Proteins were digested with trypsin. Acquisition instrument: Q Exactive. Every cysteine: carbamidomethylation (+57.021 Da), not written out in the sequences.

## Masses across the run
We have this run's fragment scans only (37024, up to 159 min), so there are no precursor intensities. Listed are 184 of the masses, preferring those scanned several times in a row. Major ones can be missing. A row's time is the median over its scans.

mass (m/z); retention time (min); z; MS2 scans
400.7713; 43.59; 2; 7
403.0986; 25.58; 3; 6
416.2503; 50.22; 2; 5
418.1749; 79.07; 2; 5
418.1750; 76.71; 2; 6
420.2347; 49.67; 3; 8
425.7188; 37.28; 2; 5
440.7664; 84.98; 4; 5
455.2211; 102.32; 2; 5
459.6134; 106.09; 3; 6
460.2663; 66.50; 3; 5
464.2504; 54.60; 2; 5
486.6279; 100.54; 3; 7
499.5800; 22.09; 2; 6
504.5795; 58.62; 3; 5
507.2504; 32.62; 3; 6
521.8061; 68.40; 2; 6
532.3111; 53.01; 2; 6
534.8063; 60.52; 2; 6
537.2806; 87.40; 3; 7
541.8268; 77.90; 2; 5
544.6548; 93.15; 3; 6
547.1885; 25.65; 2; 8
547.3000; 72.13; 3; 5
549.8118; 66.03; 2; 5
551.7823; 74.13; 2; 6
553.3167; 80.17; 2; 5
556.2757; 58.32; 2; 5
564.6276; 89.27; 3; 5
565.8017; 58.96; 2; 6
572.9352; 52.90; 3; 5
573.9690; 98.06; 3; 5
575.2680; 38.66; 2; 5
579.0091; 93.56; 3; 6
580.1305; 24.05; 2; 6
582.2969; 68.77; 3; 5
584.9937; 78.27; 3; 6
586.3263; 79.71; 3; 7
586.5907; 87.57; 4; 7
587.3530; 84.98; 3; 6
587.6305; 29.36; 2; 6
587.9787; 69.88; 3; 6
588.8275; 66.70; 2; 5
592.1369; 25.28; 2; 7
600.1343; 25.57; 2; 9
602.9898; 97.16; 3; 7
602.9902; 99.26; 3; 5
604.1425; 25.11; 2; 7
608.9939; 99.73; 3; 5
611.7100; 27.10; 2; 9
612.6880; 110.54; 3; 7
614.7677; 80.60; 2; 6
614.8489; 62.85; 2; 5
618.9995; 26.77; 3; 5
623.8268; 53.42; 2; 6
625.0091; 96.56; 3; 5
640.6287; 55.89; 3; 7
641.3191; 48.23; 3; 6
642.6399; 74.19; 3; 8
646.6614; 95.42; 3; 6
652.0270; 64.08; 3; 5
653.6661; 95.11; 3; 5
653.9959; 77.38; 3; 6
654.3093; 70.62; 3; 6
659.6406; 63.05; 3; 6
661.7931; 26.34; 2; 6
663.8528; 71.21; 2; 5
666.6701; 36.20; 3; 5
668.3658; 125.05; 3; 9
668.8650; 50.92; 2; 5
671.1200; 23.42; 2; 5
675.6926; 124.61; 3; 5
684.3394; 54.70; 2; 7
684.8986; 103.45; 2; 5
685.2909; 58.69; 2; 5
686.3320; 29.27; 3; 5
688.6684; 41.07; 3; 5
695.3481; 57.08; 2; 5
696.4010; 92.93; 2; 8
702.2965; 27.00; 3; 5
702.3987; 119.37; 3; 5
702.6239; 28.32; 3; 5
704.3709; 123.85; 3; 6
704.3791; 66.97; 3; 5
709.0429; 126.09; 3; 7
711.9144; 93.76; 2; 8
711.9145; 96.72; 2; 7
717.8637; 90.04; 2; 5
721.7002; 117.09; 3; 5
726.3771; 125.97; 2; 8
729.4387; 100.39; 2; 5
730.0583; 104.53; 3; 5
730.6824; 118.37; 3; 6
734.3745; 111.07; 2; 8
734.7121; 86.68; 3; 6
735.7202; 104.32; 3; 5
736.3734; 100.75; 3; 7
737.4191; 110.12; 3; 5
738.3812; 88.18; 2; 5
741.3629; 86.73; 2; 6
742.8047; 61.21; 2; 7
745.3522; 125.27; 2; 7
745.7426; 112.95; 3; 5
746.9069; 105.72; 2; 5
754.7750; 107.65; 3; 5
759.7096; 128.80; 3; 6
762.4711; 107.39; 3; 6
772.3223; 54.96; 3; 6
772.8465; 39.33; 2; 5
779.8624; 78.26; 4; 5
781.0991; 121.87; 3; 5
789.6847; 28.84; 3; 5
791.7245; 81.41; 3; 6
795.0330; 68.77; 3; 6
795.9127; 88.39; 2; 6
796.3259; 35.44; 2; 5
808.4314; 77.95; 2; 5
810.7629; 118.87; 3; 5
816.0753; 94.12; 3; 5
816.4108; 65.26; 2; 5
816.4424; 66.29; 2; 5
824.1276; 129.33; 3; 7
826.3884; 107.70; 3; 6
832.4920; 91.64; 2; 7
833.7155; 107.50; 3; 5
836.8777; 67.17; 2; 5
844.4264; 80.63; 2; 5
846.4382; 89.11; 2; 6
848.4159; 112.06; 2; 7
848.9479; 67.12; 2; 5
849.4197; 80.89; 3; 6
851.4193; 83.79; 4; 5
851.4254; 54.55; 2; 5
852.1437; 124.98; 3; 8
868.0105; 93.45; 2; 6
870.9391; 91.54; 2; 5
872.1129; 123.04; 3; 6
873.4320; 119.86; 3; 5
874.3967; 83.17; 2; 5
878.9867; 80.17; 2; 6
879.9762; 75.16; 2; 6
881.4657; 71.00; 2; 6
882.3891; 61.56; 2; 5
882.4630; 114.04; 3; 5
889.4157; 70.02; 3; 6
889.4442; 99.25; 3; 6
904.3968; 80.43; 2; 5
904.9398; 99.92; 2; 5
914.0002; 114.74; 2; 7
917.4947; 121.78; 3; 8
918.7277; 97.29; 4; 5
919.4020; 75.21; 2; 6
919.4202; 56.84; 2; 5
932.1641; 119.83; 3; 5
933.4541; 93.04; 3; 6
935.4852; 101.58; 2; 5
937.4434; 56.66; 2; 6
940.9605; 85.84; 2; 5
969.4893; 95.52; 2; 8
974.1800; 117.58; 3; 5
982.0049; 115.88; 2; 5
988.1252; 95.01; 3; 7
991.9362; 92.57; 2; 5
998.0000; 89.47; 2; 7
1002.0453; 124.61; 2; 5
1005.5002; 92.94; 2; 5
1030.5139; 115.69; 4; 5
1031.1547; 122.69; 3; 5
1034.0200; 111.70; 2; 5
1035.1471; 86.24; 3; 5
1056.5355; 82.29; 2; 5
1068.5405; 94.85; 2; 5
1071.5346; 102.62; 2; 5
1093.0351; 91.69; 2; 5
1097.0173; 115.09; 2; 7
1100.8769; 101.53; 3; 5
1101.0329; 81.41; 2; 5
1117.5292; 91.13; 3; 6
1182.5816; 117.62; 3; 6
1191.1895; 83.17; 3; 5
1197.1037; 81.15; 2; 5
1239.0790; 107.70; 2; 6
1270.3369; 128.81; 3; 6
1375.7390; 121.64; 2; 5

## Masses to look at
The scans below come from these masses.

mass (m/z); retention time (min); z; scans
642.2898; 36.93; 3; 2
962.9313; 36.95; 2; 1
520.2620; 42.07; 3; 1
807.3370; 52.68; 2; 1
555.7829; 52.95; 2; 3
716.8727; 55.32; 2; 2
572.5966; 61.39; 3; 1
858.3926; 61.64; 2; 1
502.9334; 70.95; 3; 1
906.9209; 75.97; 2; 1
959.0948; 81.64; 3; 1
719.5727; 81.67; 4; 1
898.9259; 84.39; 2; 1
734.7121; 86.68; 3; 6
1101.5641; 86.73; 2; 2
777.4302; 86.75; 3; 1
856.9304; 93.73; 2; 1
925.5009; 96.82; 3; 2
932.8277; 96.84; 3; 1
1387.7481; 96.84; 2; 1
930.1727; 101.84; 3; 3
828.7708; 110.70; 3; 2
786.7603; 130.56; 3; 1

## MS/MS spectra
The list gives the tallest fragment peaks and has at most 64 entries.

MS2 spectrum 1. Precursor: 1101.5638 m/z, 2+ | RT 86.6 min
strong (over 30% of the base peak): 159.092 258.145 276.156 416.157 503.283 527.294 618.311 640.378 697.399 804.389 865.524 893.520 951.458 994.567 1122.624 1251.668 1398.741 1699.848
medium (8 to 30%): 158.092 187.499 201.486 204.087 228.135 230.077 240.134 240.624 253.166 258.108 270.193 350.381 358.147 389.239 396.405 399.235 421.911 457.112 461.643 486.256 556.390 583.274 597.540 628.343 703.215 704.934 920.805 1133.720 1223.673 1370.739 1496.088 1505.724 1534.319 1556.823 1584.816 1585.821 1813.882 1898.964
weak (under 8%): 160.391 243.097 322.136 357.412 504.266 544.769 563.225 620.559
Rank 1: VR[+14.0157]EQLGPVTQEFWDNLEK
ID confidence: 85%
Matched peaks: 276.156 = y2+, 389.239 = y3+, 503.283 = y4+, 618.311 = y5+, 804.389 = y6+, 951.458 = y7+, 1505.724 = y12+, 270.193 = b2+, 399.235 = b3+, 527.294 = b4+, 640.378 = b5+, 697.399 = b6+, 893.520 = b8+, 994.567 = b9+, 1122.624 = b10+, 1251.668 = b11+, 1398.741 = b12+, 1584.816 = b13+, 1699.848 = b14+, 1813.882 = b15+, 258.145 = y2-H2O+, 486.256 = y4-NH3+, 253.166 = b2-NH3+, 865.524 = a8+, 1223.673 = a11+, 1370.739 = a12+, 1556.823 = a13+, 228.135 = int NL, 230.077 = int DN, 258.108 = int EQ, 416.157 = int WDN, 563.225 = int FWDN, 159.092 = immonium W, 1585.821 = b13+ 13C

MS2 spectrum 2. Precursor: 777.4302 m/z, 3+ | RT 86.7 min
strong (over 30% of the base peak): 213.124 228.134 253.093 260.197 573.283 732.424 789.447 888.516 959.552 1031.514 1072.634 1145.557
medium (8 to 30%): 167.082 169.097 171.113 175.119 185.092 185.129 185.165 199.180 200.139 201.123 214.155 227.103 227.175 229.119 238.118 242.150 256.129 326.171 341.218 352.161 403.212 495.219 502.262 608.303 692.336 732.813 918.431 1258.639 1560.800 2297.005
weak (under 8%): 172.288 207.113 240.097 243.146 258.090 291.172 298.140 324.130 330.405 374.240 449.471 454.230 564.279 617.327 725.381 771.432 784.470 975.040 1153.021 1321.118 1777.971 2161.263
Rank 1: PSAIAHDPELNLLAVGTSNGLLK
ID confidence: 99%
Matched peaks: 260.197 = y2+, 732.424 = y7+, 789.447 = y8+, 888.516 = y9+, 959.552 = y10+, 1072.634 = y11+, 185.092 = b2+, 256.129 = b3+, 692.336 = b7+, 918.431 = b9+, 1031.514 = b10+, 1145.557 = b11+, 573.283 = b11++, 1258.639 = b12+, 167.082 = b2-H2O+, 238.118 = b3-H2O+, 564.279 = b11-H2O++, 228.134 = a3+, 171.113 = int AV, 185.129 = int AI, 199.180 = int LL-CO, 227.103 = int PE, 227.175 = int LL, 253.093 = int HD, 324.130 = int AHD, 341.218 = int LNL, 454.230 = int PELN

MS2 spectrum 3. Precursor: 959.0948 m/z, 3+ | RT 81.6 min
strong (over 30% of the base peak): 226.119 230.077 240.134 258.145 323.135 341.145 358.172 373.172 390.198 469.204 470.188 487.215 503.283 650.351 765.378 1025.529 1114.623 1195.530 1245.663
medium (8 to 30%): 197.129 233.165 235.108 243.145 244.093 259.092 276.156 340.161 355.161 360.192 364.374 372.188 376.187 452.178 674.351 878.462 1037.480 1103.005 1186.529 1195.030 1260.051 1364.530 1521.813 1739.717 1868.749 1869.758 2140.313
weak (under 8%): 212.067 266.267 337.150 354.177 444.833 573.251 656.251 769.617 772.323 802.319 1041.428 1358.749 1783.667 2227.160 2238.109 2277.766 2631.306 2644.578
Rank 1: DNKEGEEYNGGREEQDFIDFLNEK
ID confidence: 90%
Matched peaks: 276.156 = y2+, 390.198 = y3+, 503.283 = y4+, 650.351 = y5+, 765.378 = y6+, 878.462 = y7+, 1025.529 = y8+, 1037.480 = y17++, 1195.030 = y20++, 230.077 = b2+, 358.172 = b3+, 487.215 = b4+, 802.319 = b7+, 258.145 = y2-H2O+, 372.188 = y3-H2O+, 373.172 = y3-NH3+, 1186.529 = y20-NH3++, 212.067 = b2-H2O+, 340.161 = b3-H2O+, 341.145 = b3-NH3+, 469.204 = b4-H2O+, 470.188 = b4-NH3+, 235.108 = b4-H2O++, 656.251 = b6-NH3+, 243.145 = int NK, 244.093 = int QD, 259.092 = int EE, 376.187 = int DFI

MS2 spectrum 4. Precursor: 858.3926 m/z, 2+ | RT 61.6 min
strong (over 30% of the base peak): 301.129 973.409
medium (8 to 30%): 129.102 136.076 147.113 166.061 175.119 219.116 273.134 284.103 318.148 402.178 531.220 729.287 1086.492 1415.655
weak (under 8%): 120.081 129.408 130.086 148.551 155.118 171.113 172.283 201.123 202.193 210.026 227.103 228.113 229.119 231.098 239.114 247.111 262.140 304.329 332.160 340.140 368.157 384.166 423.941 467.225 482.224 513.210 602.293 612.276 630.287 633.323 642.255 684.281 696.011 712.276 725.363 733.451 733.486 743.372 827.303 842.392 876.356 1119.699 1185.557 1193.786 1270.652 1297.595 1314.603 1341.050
Rank 1: YHTEVIPFSCGYDK
ID confidence: 99%
Matched peaks: 147.113 = y1+, 262.140 = y2+, 482.224 = y4+, 642.255 = y5+, 729.287 = y6+, 876.356 = y7+, 973.409 = y8+, 1086.492 = y9+, 1185.557 = y10+, 1314.603 = y11+, 1415.655 = y12+, 301.129 = b2+, 402.178 = b3+, 531.220 = b4+, 630.287 = b5+, 743.372 = b6+, 129.102 = y1-H2O+, 130.086 = y1-NH3+, 384.166 = b3-H2O+, 513.210 = b4-H2O+, 612.276 = b5-H2O+, 725.363 = b6-H2O+, 273.134 = a2+, 602.293 = a5+, 201.123 = int EV-CO, 229.119 = int EV, 231.098 = int TE, 239.114 = int HT, 332.160 = int PFS, 368.157 = int HTE, 467.225 = int HTEV, 712.276 = int PFSCGY, 120.081 = immonium F, 136.076 = immonium Y

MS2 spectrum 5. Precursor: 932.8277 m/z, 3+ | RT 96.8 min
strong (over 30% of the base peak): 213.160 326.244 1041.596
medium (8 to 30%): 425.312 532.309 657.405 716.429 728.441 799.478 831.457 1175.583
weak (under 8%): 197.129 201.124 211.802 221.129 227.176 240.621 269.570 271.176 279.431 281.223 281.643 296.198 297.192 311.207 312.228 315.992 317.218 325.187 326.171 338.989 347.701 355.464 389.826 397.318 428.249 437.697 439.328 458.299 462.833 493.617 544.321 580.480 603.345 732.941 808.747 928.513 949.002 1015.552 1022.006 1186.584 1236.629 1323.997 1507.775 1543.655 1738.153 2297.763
Rank 1: VLIVITDGEQTTTGGFTPLDIASQGIK + a sodium ion in place of a proton (+21.982 Da) (site open)
ID confidence: 40%
Matched peaks: 317.218 = y3+, 532.309 = y5+, 603.345 = y6+, 716.429 = y7+, 831.457 = y8+, 1041.596 = y10+, 1022.006 = y20++, 1186.584 = y23++, 213.160 = b2+, 326.244 = b3+, 425.312 = b4+, 1507.775 = b15+, 428.249 = y4-NH3+, 397.318 = a4+, 227.176 = int LI, 326.171 = int PLD, 439.328 = int LIVI

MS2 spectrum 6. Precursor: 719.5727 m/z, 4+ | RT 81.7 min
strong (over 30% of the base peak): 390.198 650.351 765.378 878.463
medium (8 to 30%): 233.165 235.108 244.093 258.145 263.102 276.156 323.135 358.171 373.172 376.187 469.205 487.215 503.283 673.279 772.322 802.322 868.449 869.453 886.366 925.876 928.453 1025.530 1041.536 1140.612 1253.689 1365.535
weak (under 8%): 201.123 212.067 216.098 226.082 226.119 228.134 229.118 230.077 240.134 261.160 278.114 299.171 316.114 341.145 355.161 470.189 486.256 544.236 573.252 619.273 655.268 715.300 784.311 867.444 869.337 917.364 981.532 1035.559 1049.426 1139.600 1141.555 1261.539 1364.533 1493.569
The same neutral mass as scan 3, in a different charge state and at about the same time. Shared peaks include scan 3's b7+, y2+, y3+, y4+, y5+, y6+, y7+ and y8+.
Rank 1: DNKEGEEYNGGREEQDFIDFLNEK
ID confidence: 99%
Matched peaks: 276.156 = y2+, 390.198 = y3+, 503.283 = y4+, 650.351 = y5+, 765.378 = y6+, 878.463 = y7+, 1025.530 = y8+, 230.077 = b2+, 358.171 = b3+, 487.215 = b4+, 544.236 = b5+, 673.279 = b6+, 802.322 = b7+, 925.876 = b16++, 258.145 = y2-H2O+, 373.172 = y3-NH3+, 486.256 = y4-NH3+, 212.067 = b2-H2O+, 341.145 = b3-NH3+, 469.205 = b4-H2O+, 470.189 = b4-NH3+, 235.108 = b4-H2O++, 655.268 = b6-H2O+, 784.311 = b7-H2O+, 917.364 = b16-NH3++, 201.123 = int ID-CO, 216.098 = int QD-CO, 228.134 = int LN, 229.118 = int ID, 233.165 = int FI-CO, 244.093 = int QD, 261.160 = int FI, 263.102 = int DF, 278.114 = int YN, 316.114 = int EGE, 376.187 = int DFI

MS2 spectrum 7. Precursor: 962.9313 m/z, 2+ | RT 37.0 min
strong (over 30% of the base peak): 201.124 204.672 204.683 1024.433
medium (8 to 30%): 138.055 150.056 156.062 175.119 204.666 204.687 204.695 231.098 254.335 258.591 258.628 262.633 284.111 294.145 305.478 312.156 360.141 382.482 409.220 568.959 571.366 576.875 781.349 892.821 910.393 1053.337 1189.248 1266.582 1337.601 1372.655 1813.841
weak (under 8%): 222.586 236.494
Rank 1: EVTEEANKNEGEADSFR
ID confidence: 90%
Matched peaks: 175.119 = y1+, 409.220 = y3+, 781.349 = y7+, 910.393 = y8+, 1024.433 = y9+, 1266.582 = y11+, 1337.601 = y12+, 312.156 = b3-H2O+, 201.124 = a2+, 360.141 = int TEE

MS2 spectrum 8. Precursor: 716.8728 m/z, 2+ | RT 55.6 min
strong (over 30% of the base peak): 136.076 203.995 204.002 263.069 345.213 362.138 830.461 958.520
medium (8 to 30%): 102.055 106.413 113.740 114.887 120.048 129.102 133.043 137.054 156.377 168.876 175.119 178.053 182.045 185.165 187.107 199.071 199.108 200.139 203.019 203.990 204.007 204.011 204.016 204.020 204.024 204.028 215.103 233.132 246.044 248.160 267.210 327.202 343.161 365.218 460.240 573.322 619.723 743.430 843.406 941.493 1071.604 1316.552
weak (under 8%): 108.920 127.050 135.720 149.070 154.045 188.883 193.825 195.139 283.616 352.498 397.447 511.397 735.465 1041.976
Rank 1: VDM[+15.9949]IQSGIIDPTK
ID confidence: 99%
Matched peaks: 248.160 = y2+, 345.213 = y3+, 460.240 = y4+, 573.322 = y5+, 743.430 = y7+, 830.461 = y8+, 958.520 = y9+, 1071.604 = y10+, 215.103 = b2+, 362.138 = b3+, 129.102 = y1-H2O+, 327.202 = y3-H2O+, 941.493 = y9-NH3+, 187.107 = a2+

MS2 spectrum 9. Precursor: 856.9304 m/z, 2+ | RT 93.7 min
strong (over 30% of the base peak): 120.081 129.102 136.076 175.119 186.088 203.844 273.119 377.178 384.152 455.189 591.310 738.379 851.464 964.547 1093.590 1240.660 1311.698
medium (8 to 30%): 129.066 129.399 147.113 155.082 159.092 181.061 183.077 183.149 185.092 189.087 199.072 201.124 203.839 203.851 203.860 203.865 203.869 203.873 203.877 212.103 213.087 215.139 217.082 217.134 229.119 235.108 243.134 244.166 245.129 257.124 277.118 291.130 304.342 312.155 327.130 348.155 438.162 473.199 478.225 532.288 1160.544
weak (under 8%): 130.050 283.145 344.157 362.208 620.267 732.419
Rank 1: ESGQAFEIIFLTSDR
ID confidence: 99%
Matched peaks: 175.119 = y1+, 377.178 = y3+, 478.225 = y4+, 591.310 = y5+, 738.379 = y6+, 851.464 = y7+, 964.547 = y8+, 1093.590 = y9+, 1240.660 = y10+, 1311.698 = y11+, 217.082 = b2+, 473.199 = b5+, 620.267 = b6+, 273.119 = y2-NH3+, 199.072 = b2-H2O+, 384.152 = b4-H2O+, 455.189 = b5-H2O+, 189.087 = a2+, 186.088 = int GQ, 215.139 = int LT, 243.134 = int EI, 257.124 = int GQA, 277.118 = int FE, 344.157 = int SGQA, 348.155 = int AFE, 362.208 = int FLT, 120.081 = immonium F

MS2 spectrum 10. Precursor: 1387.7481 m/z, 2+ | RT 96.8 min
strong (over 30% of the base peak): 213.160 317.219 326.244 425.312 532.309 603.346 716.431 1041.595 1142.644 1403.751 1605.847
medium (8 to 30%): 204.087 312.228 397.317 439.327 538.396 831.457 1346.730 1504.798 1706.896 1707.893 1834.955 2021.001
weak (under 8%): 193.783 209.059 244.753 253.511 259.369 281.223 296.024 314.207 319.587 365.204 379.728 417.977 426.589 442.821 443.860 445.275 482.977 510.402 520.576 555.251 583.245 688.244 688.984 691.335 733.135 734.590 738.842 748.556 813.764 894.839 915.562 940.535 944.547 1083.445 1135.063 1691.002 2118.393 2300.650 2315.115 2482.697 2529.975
Rank 1: VLIVITDGEQTTTGGFTPLDIASQGIK
ID confidence: 99%
Matched peaks: 317.219 = y3+, 445.275 = y4+, 532.309 = y5+, 603.346 = y6+, 716.431 = y7+, 831.457 = y8+, 944.547 = y9+, 1041.595 = y10+, 1142.644 = y11+, 1346.730 = y13+, 1403.751 = y14+, 1504.798 = y15+, 1605.847 = y16+, 1706.896 = y17+, 1834.955 = y18+, 2021.001 = y20+, 213.160 = b2+, 326.244 = b3+, 425.312 = b4+, 538.396 = b5+, 940.535 = b9+, 397.317 = a4+, 510.402 = a5+, 314.207 = int VIT, 439.327 = int LIVI, 1707.893 = y17+ 13C

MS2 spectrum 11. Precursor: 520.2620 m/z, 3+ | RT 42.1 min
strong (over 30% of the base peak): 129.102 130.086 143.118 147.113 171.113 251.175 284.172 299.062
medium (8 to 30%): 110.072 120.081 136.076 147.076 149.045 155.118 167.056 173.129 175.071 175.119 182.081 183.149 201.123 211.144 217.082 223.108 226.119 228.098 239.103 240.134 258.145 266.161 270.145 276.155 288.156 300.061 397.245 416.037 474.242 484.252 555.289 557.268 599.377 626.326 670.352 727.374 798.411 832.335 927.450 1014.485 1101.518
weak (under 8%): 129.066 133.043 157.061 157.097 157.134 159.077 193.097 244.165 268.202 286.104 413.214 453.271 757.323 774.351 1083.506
Rank 1: VASSLSSEATAAAEHK
ID confidence: 99%
Matched peaks: 147.113 = y1+, 284.172 = y2+, 413.214 = y3+, 484.252 = y4+, 555.289 = y5+, 626.326 = y6+, 727.374 = y7+, 798.411 = y8+, 927.450 = y9+, 1014.485 = y10+, 1101.518 = y11+, 171.113 = b2+, 258.145 = b3+, 129.102 = y1-H2O+, 130.086 = y1-NH3+, 266.161 = y2-H2O+, 1083.506 = y11-H2O+, 240.134 = b3-H2O+, 143.118 = a2+, 147.076 = int SS-CO, 157.061 = int SS-H2O, 159.077 = int AS, 173.129 = int SL-CO, 175.071 = int SS, 201.123 = int SL, 217.082 = int SE, 270.145 = int SSL-H2O, 288.156 = int SSL, 110.072 = immonium H

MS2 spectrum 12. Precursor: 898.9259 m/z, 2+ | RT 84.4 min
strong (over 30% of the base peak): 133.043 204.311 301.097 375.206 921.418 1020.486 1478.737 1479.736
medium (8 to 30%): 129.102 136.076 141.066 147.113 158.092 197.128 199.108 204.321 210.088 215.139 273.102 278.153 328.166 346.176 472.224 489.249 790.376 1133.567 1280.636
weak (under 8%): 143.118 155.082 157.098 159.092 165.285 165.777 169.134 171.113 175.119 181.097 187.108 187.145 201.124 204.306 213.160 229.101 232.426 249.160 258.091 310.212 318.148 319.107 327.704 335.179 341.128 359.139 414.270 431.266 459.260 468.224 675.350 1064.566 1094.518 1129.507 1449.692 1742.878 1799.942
Rank 1: GTCPTFLVMDSVNPMK
ID confidence: 99%
Matched peaks: 147.113 = y1+, 278.153 = y2+, 375.206 = y3+, 489.249 = y4+, 675.350 = y6+, 790.376 = y7+, 921.418 = y8+, 1020.486 = y9+, 1133.567 = y10+, 1280.636 = y11+, 1478.737 = y13+, 319.107 = b3+, 129.102 = y1-H2O+, 472.224 = y4-NH3+, 141.066 = b2-H2O+, 301.097 = b3-H2O+, 328.166 = int PTF-H2O, 341.128 = int TCP-H2O, 346.176 = int PTF, 359.139 = int TCP, 459.260 = int PTFL, 133.043 = immonium C(cam), 1479.736 = y13+ 13C

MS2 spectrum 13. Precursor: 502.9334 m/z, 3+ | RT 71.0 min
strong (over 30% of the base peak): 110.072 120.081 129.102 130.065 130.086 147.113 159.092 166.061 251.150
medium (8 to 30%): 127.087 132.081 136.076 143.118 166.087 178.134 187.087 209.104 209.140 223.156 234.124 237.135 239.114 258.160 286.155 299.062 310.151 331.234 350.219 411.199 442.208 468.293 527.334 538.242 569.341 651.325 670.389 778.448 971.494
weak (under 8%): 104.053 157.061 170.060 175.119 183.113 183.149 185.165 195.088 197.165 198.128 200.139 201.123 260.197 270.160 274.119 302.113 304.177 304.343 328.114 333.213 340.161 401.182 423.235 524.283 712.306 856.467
Rank 1: LHVWDWTTHALK
ID confidence: 99%
Matched peaks: 147.113 = y1+, 260.197 = y2+, 331.234 = y3+, 468.293 = y4+, 569.341 = y5+, 670.389 = y6+, 856.467 = y7+, 971.494 = y8+, 251.150 = b2+, 350.219 = b3+, 651.325 = b5+, 129.102 = y1-H2O+, 130.086 = y1-NH3+, 223.156 = a2+, 209.104 = int HA, 209.140 = int HV-CO, 237.135 = int HV, 239.114 = int TH, 258.160 = int VW-CO, 274.119 = int WD-CO, 286.155 = int VW, 302.113 = int WD, 310.151 = int THA, 340.161 = int TTH, 401.182 = int VWD, 411.199 = int TTHA, 423.235 = int THAL, 538.242 = int HVWD, 110.072 = immonium H, 159.092 = immonium W

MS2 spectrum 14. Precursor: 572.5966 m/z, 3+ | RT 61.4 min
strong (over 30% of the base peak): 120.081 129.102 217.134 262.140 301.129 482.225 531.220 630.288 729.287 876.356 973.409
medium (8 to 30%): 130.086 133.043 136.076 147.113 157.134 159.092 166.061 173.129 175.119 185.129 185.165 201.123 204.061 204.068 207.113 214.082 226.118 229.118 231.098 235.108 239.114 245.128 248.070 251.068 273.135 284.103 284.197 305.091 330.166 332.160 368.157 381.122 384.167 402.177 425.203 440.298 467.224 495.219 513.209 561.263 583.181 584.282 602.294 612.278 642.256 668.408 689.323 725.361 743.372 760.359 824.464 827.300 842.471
Same neutral mass as scan 4, at another charge and at about the same time. The peaks in common include that scan's b6+, y1+, y2+, y4+, y5+, y6+, y7+ and y8+.
Rank 1: YHTEVIPFSCGYDK
ID confidence: 99%
Matched peaks: 147.113 = y1+, 262.140 = y2+, 425.203 = y3+, 482.225 = y4+, 642.256 = y5+, 729.287 = y6+, 876.356 = y7+, 973.409 = y8+, 301.129 = b2+, 402.177 = b3+, 531.220 = b4+, 630.288 = b5+, 743.372 = b6+, 129.102 = y1-H2O+, 130.086 = y1-NH3+, 584.282 = y10-H2O++, 384.167 = b3-H2O+, 513.209 = b4-H2O+, 612.278 = b5-H2O+, 725.361 = b6-H2O+, 273.135 = a2+, 602.294 = a5+, 201.123 = int EV-CO, 207.113 = int FS-CO, 217.134 = int PF-CO, 229.118 = int EV, 231.098 = int TE, 235.108 = int FS, 239.114 = int HT, 245.128 = int PF, 248.070 = int SC, 305.091 = int SCG, 330.166 = int TEV, 332.160 = int PFS, 368.157 = int HTE, 381.122 = int CGY, 467.224 = int HTEV, 120.081 = immonium F, 133.043 = immonium C(cam), 136.076 = immonium Y

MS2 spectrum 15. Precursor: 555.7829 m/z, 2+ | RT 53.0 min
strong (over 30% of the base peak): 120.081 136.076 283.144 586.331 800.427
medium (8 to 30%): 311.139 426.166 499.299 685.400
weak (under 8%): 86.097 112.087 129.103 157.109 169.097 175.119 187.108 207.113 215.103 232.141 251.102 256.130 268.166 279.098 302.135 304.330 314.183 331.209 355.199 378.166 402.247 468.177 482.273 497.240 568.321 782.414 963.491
Rank 1: FYDVSPAVGR
ID confidence: 99%
Matched peaks: 175.119 = y1+, 232.141 = y2+, 331.209 = y3+, 402.247 = y4+, 499.299 = y5+, 586.331 = y6+, 685.400 = y7+, 800.427 = y8+, 963.491 = y9+, 311.139 = b2+, 426.166 = b3+, 157.109 = y1-H2O+, 314.183 = y3-NH3+, 482.273 = y5-NH3+, 568.321 = y6-H2O+, 782.414 = y8-H2O+, 283.144 = a2+, 169.097 = int PA, 187.108 = int VS, 215.103 = int DV, 251.102 = int YD-CO, 256.130 = int SPA, 268.166 = int PAV, 279.098 = int YD, 302.135 = int DVS, 355.199 = int VSPA, 378.166 = int YDV, 112.087 = immonium R-NH3, 120.081 = immonium F, 136.076 = immonium Y

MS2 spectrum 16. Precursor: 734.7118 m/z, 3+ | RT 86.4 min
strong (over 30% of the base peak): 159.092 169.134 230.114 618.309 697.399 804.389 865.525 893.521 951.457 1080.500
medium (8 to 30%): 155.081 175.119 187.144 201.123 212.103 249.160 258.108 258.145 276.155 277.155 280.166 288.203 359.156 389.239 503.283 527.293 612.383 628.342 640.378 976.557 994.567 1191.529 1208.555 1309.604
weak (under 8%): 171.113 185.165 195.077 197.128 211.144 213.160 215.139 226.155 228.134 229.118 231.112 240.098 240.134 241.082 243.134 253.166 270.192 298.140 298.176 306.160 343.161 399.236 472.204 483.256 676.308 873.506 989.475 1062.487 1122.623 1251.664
Same neutral mass as scan 1, in a different charge state and at about the same time. The peaks in common include scan 1's b10+, b11+, y2+, y3+, y4+, y5+, y6+ and y7+.
Rank 1: VR[+14.0157]EQLGPVTQEFWDNLEK
ID confidence: 85%
Matched peaks: 276.155 = y2+, 389.239 = y3+, 503.283 = y4+, 618.309 = y5+, 804.389 = y6+, 951.457 = y7+, 1080.500 = y8+, 1208.555 = y9+, 1309.604 = y10+, 270.192 = b2+, 399.236 = b3+, 527.293 = b4+, 640.378 = b5+, 697.399 = b6+, 893.521 = b8+, 994.567 = b9+, 1122.623 = b10+, 1251.664 = b11+, 258.145 = y2-H2O+, 1062.487 = y8-H2O+, 1191.529 = y9-NH3+, 253.166 = b2-NH3+, 976.557 = b9-H2O+, 612.383 = a5+, 865.525 = a8+, 155.081 = int GP, 169.134 = int PV-CO, 171.113 = int LG, 197.128 = int PV, 201.123 = int VT, 212.103 = int TQ-H2O, 215.139 = int LE-CO, 228.134 = int NL, 230.114 = int TQ, 240.098 = int EQ-H2O, 243.134 = int LE, 258.108 = int EQ, 280.166 = int PVT-H2O, 298.176 = int PVT, 343.161 = int DNL, 359.156 = int TQE, 472.204 = int DNLE, 159.092 = immonium W

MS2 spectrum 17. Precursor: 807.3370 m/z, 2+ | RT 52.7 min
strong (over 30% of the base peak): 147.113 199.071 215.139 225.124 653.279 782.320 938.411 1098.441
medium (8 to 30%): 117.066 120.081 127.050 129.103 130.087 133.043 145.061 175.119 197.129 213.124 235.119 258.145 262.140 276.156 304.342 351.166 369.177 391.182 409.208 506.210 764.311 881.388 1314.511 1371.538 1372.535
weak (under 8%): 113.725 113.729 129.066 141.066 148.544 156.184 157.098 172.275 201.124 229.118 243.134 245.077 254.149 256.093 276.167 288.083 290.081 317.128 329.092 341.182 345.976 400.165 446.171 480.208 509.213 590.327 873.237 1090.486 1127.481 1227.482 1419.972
Rank 1: ELGSECGVEFDDEK
ID confidence: 99%
Matched peaks: 147.113 = y1+, 276.156 = y2+, 391.182 = y3+, 506.210 = y4+, 653.279 = y5+, 782.320 = y6+, 881.388 = y7+, 938.411 = y8+, 1098.441 = y9+, 1227.482 = y10+, 1314.511 = y11+, 1371.538 = y12+, 243.134 = b2+, 129.103 = y1-H2O+, 130.087 = y1-NH3+, 258.145 = y2-H2O+, 764.311 = y6-H2O+, 225.124 = b2-H2O+, 369.177 = b4-H2O+, 215.139 = a2+, 117.066 = int GS-CO, 127.050 = int GS-H2O, 145.061 = int GS, 157.098 = int GV, 201.124 = int VE-CO, 229.118 = int VE, 245.077 = int DE, 290.081 = int EC, 317.128 = int CGV, 446.171 = int ECGV, 120.081 = immonium F, 133.043 = immonium C(cam), 1372.535 = y12+ 13C

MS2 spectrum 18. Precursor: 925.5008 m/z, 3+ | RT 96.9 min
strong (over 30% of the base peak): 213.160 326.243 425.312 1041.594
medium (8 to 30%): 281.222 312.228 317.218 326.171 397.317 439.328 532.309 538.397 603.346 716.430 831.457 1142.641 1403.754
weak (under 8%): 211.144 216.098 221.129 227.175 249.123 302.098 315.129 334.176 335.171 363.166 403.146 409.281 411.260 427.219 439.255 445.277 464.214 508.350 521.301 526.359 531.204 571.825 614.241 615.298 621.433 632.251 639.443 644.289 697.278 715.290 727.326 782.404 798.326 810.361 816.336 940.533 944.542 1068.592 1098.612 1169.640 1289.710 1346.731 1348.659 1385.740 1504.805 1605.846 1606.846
The same neutral mass as scan 10, in a different charge state and at about the same time. Recurring here: scan 10's y8+, y9+, y10+, y11+, y13+, y14+, y15+ and y16+.
Rank 1: VLIVITDGEQTTTGGFTPLDIASQGIK
ID confidence: 99%
Matched peaks: 317.218 = y3+, 445.277 = y4+, 532.309 = y5+, 603.346 = y6+, 716.430 = y7+, 831.457 = y8+, 944.542 = y9+, 1041.594 = y10+, 521.301 = y10++, 1142.641 = y11+, 571.825 = y11++, 1289.710 = y12+, 1346.731 = y13+, 1403.754 = y14+, 1504.805 = y15+, 1605.846 = y16+, 213.160 = b2+, 326.243 = b3+, 425.312 = b4+, 538.397 = b5+, 639.443 = b6+, 940.533 = b9+, 1068.592 = b10+, 1169.640 = b11+, 1385.740 = y14-H2O+, 621.433 = b6-H2O+, 397.317 = a4+, 211.144 = int PL, 216.098 = int SQ, 221.129 = int FT-CO, 227.175 = int LI, 249.123 = int FT, 302.098 = int DGE, 315.129 = int GEQ, 326.171 = int PLD, 363.166 = int TGGF, 403.146 = int TDGE, 427.219 = int TPLD, 439.255 = int PLDI, 439.328 = int LIVI, 1606.846 = y16+ 13C

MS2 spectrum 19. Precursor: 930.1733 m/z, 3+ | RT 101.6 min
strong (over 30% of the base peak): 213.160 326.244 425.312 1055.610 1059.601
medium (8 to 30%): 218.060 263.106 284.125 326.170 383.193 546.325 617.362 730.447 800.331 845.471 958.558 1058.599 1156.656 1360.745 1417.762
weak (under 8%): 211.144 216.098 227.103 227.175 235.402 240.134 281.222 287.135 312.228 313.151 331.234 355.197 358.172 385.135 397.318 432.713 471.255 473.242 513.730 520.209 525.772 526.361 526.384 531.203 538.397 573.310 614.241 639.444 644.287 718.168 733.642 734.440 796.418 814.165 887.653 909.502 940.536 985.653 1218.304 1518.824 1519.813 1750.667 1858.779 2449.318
Rank 1: no confident match

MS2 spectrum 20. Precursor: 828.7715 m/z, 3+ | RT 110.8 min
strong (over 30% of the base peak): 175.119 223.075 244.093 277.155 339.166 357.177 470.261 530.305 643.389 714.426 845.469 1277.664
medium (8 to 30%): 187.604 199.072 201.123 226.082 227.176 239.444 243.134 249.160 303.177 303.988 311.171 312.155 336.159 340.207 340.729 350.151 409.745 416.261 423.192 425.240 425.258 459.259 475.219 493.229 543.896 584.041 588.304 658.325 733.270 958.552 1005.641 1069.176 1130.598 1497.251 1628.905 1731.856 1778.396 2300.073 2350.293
Rank 1: ENLIIEGPGNGIFGDLMAINIQR
ID confidence: 99%
Matched peaks: 175.119 = y1+, 303.177 = y2+, 416.261 = y3+, 530.305 = y4+, 643.389 = y5+, 714.426 = y6+, 845.469 = y7+, 958.552 = y8+, 1130.598 = y10+, 1277.664 = y11+, 244.093 = b2+, 357.177 = b3+, 470.261 = b4+, 226.082 = b2-H2O+, 339.166 = b3-H2O+, 227.176 = int LI, 243.134 = int IE

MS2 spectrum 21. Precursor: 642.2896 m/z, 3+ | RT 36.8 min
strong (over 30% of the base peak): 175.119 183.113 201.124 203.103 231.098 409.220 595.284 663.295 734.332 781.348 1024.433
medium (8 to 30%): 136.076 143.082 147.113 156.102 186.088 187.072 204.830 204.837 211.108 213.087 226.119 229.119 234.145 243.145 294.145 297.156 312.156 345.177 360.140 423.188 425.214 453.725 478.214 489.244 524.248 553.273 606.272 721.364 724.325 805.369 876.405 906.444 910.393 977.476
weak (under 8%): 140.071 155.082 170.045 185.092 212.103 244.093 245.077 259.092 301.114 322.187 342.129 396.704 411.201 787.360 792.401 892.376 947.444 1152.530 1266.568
Same neutral mass as scan 7, in a different charge state and at about the same time. The peaks in common include that scan's y1+, y3+, y7+, y8+, y9+ and y11+.
Rank 1: EVTEEANKNEGEADSFR
ID confidence: 99%
Matched peaks: 175.119 = y1+, 322.187 = y2+, 409.220 = y3+, 524.248 = y4+, 595.284 = y5+, 724.325 = y6+, 781.348 = y7+, 910.393 = y8+, 1024.433 = y9+, 1152.530 = y10+, 1266.568 = y11+, 229.119 = b2+, 892.376 = y8-H2O+, 211.108 = b2-H2O+, 312.156 = b3-H2O+, 201.124 = a2+, 186.088 = int AN, 187.072 = int EG, 203.103 = int TE-CO, 213.087 = int TE-H2O, 231.098 = int TE, 243.145 = int NK, 244.093 = int NE, 259.092 = int EE, 301.114 = int NEG, 342.129 = int TEE-H2O, 360.140 = int TEE

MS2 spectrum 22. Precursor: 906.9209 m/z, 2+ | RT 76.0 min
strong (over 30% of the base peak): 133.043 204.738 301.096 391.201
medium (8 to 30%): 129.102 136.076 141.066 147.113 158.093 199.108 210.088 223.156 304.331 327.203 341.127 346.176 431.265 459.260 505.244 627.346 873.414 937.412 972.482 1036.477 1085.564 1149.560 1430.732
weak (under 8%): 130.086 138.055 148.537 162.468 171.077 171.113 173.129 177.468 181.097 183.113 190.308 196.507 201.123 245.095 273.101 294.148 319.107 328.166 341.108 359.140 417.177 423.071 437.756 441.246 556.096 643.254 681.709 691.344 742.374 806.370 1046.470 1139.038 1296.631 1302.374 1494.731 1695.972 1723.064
Against scan 12, the neutral mass is about 15.99 Da heavier. The peaks in common include that scan's b3+ and y1+. Shifted by that mass: scan 12's y2+ to 294.148, y3+ to 391.201, y4+ to 505.244, y6+ to 691.344, y7+ to 806.370.
Rank 1: GTCPTFLVMDSVNPM[+15.9949]K
ID confidence: 99%
Matched peaks: 147.113 = y1+, 294.148 = y2+, 391.201 = y3+, 505.244 = y4+, 691.344 = y6+, 806.370 = y7+, 937.412 = y8+, 1036.477 = y9+, 1149.560 = y10+, 1296.631 = y11+, 1494.731 = y13+, 319.107 = b3+, 129.102 = y1-H2O+, 130.086 = y1-NH3+, 327.203 = y3-CH4SO+, 441.246 = y4-CH4SO+, 627.346 = y6-CH4SO+, 742.374 = y7-CH4SO+, 873.414 = y8-CH4SO+, 972.482 = y9-CH4SO+, 1085.564 = y10-CH4SO+, 1430.732 = y13-CH4SO+, 141.066 = b2-H2O+, 301.096 = b3-H2O+, 328.166 = int PTF-H2O, 341.127 = int TCP-H2O, 346.176 = int PTF, 359.140 = int TCP, 459.260 = int PTFL, 133.043 = immonium C(cam)

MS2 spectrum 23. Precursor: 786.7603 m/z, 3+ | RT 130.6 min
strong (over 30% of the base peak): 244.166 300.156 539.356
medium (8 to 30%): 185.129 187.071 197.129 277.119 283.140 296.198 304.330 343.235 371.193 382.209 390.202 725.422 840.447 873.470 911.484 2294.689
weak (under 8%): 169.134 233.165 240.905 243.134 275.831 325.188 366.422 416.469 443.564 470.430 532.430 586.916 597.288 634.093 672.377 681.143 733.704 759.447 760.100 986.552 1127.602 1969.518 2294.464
Rank 1: ADIALFELLNSFLADGEPVVPK
ID confidence: 99%
Matched peaks: 244.166 = y2+, 343.235 = y3+, 539.356 = y5+, 725.422 = y7+, 840.447 = y8+, 911.484 = y9+, 187.071 = b2+, 300.156 = b3+, 371.193 = b4+, 873.470 = b8+, 986.552 = b9+, 169.134 = int PV-CO, 185.129 = int IA, 197.129 = int PV, 243.134 = int EL, 277.119 = int FE, 296.198 = int PVV, 390.202 = int LFE

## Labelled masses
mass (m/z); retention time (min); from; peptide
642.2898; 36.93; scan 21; EVTEEANKNEGEADSFR
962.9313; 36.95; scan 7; EVTEEANKNEGEADSFR
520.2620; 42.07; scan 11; VASSLSSEATAAAEHK
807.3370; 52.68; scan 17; ELGSECGVEFDDEK
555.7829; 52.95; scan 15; FYDVSPAVGR
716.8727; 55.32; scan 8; VDM[+15.9949]IQSGIIDPTK
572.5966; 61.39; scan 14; YHTEVIPFSCGYDK
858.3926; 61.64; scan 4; YHTEVIPFSCGYDK
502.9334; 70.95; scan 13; LHVWDWTTHALK
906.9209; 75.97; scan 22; GTCPTFLVMDSVNPM[+15.9949]K
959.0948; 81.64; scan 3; DNKEGEEYNGGREEQDFIDFLNEK
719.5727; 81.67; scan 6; DNKEGEEYNGGREEQDFIDFLNEK
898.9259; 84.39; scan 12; GTCPTFLVMDSVNPMK
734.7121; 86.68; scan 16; VR[+14.0157]EQLGPVTQEFWDNLEK
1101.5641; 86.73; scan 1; VR[+14.0157]EQLGPVTQEFWDNLEK
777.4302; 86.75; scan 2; PSAIAHDPELNLLAVGTSNGLLK
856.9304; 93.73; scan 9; ESGQAFEIIFLTSDR
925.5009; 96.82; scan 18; VLIVITDGEQTTTGGFTPLDIASQGIK
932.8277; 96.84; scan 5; VLIVITDGEQTTTGGFTPLDIASQGIK + a sodium ion in place of a proton (+21.982 Da) (site open) (only a guess)
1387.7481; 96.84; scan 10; VLIVITDGEQTTTGGFTPLDIASQGIK
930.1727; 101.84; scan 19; unassigned
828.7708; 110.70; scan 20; ENLIIEGPGNGIFGDLMAINIQR
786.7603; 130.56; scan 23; ADIALFELLNSFLADGEPVVPK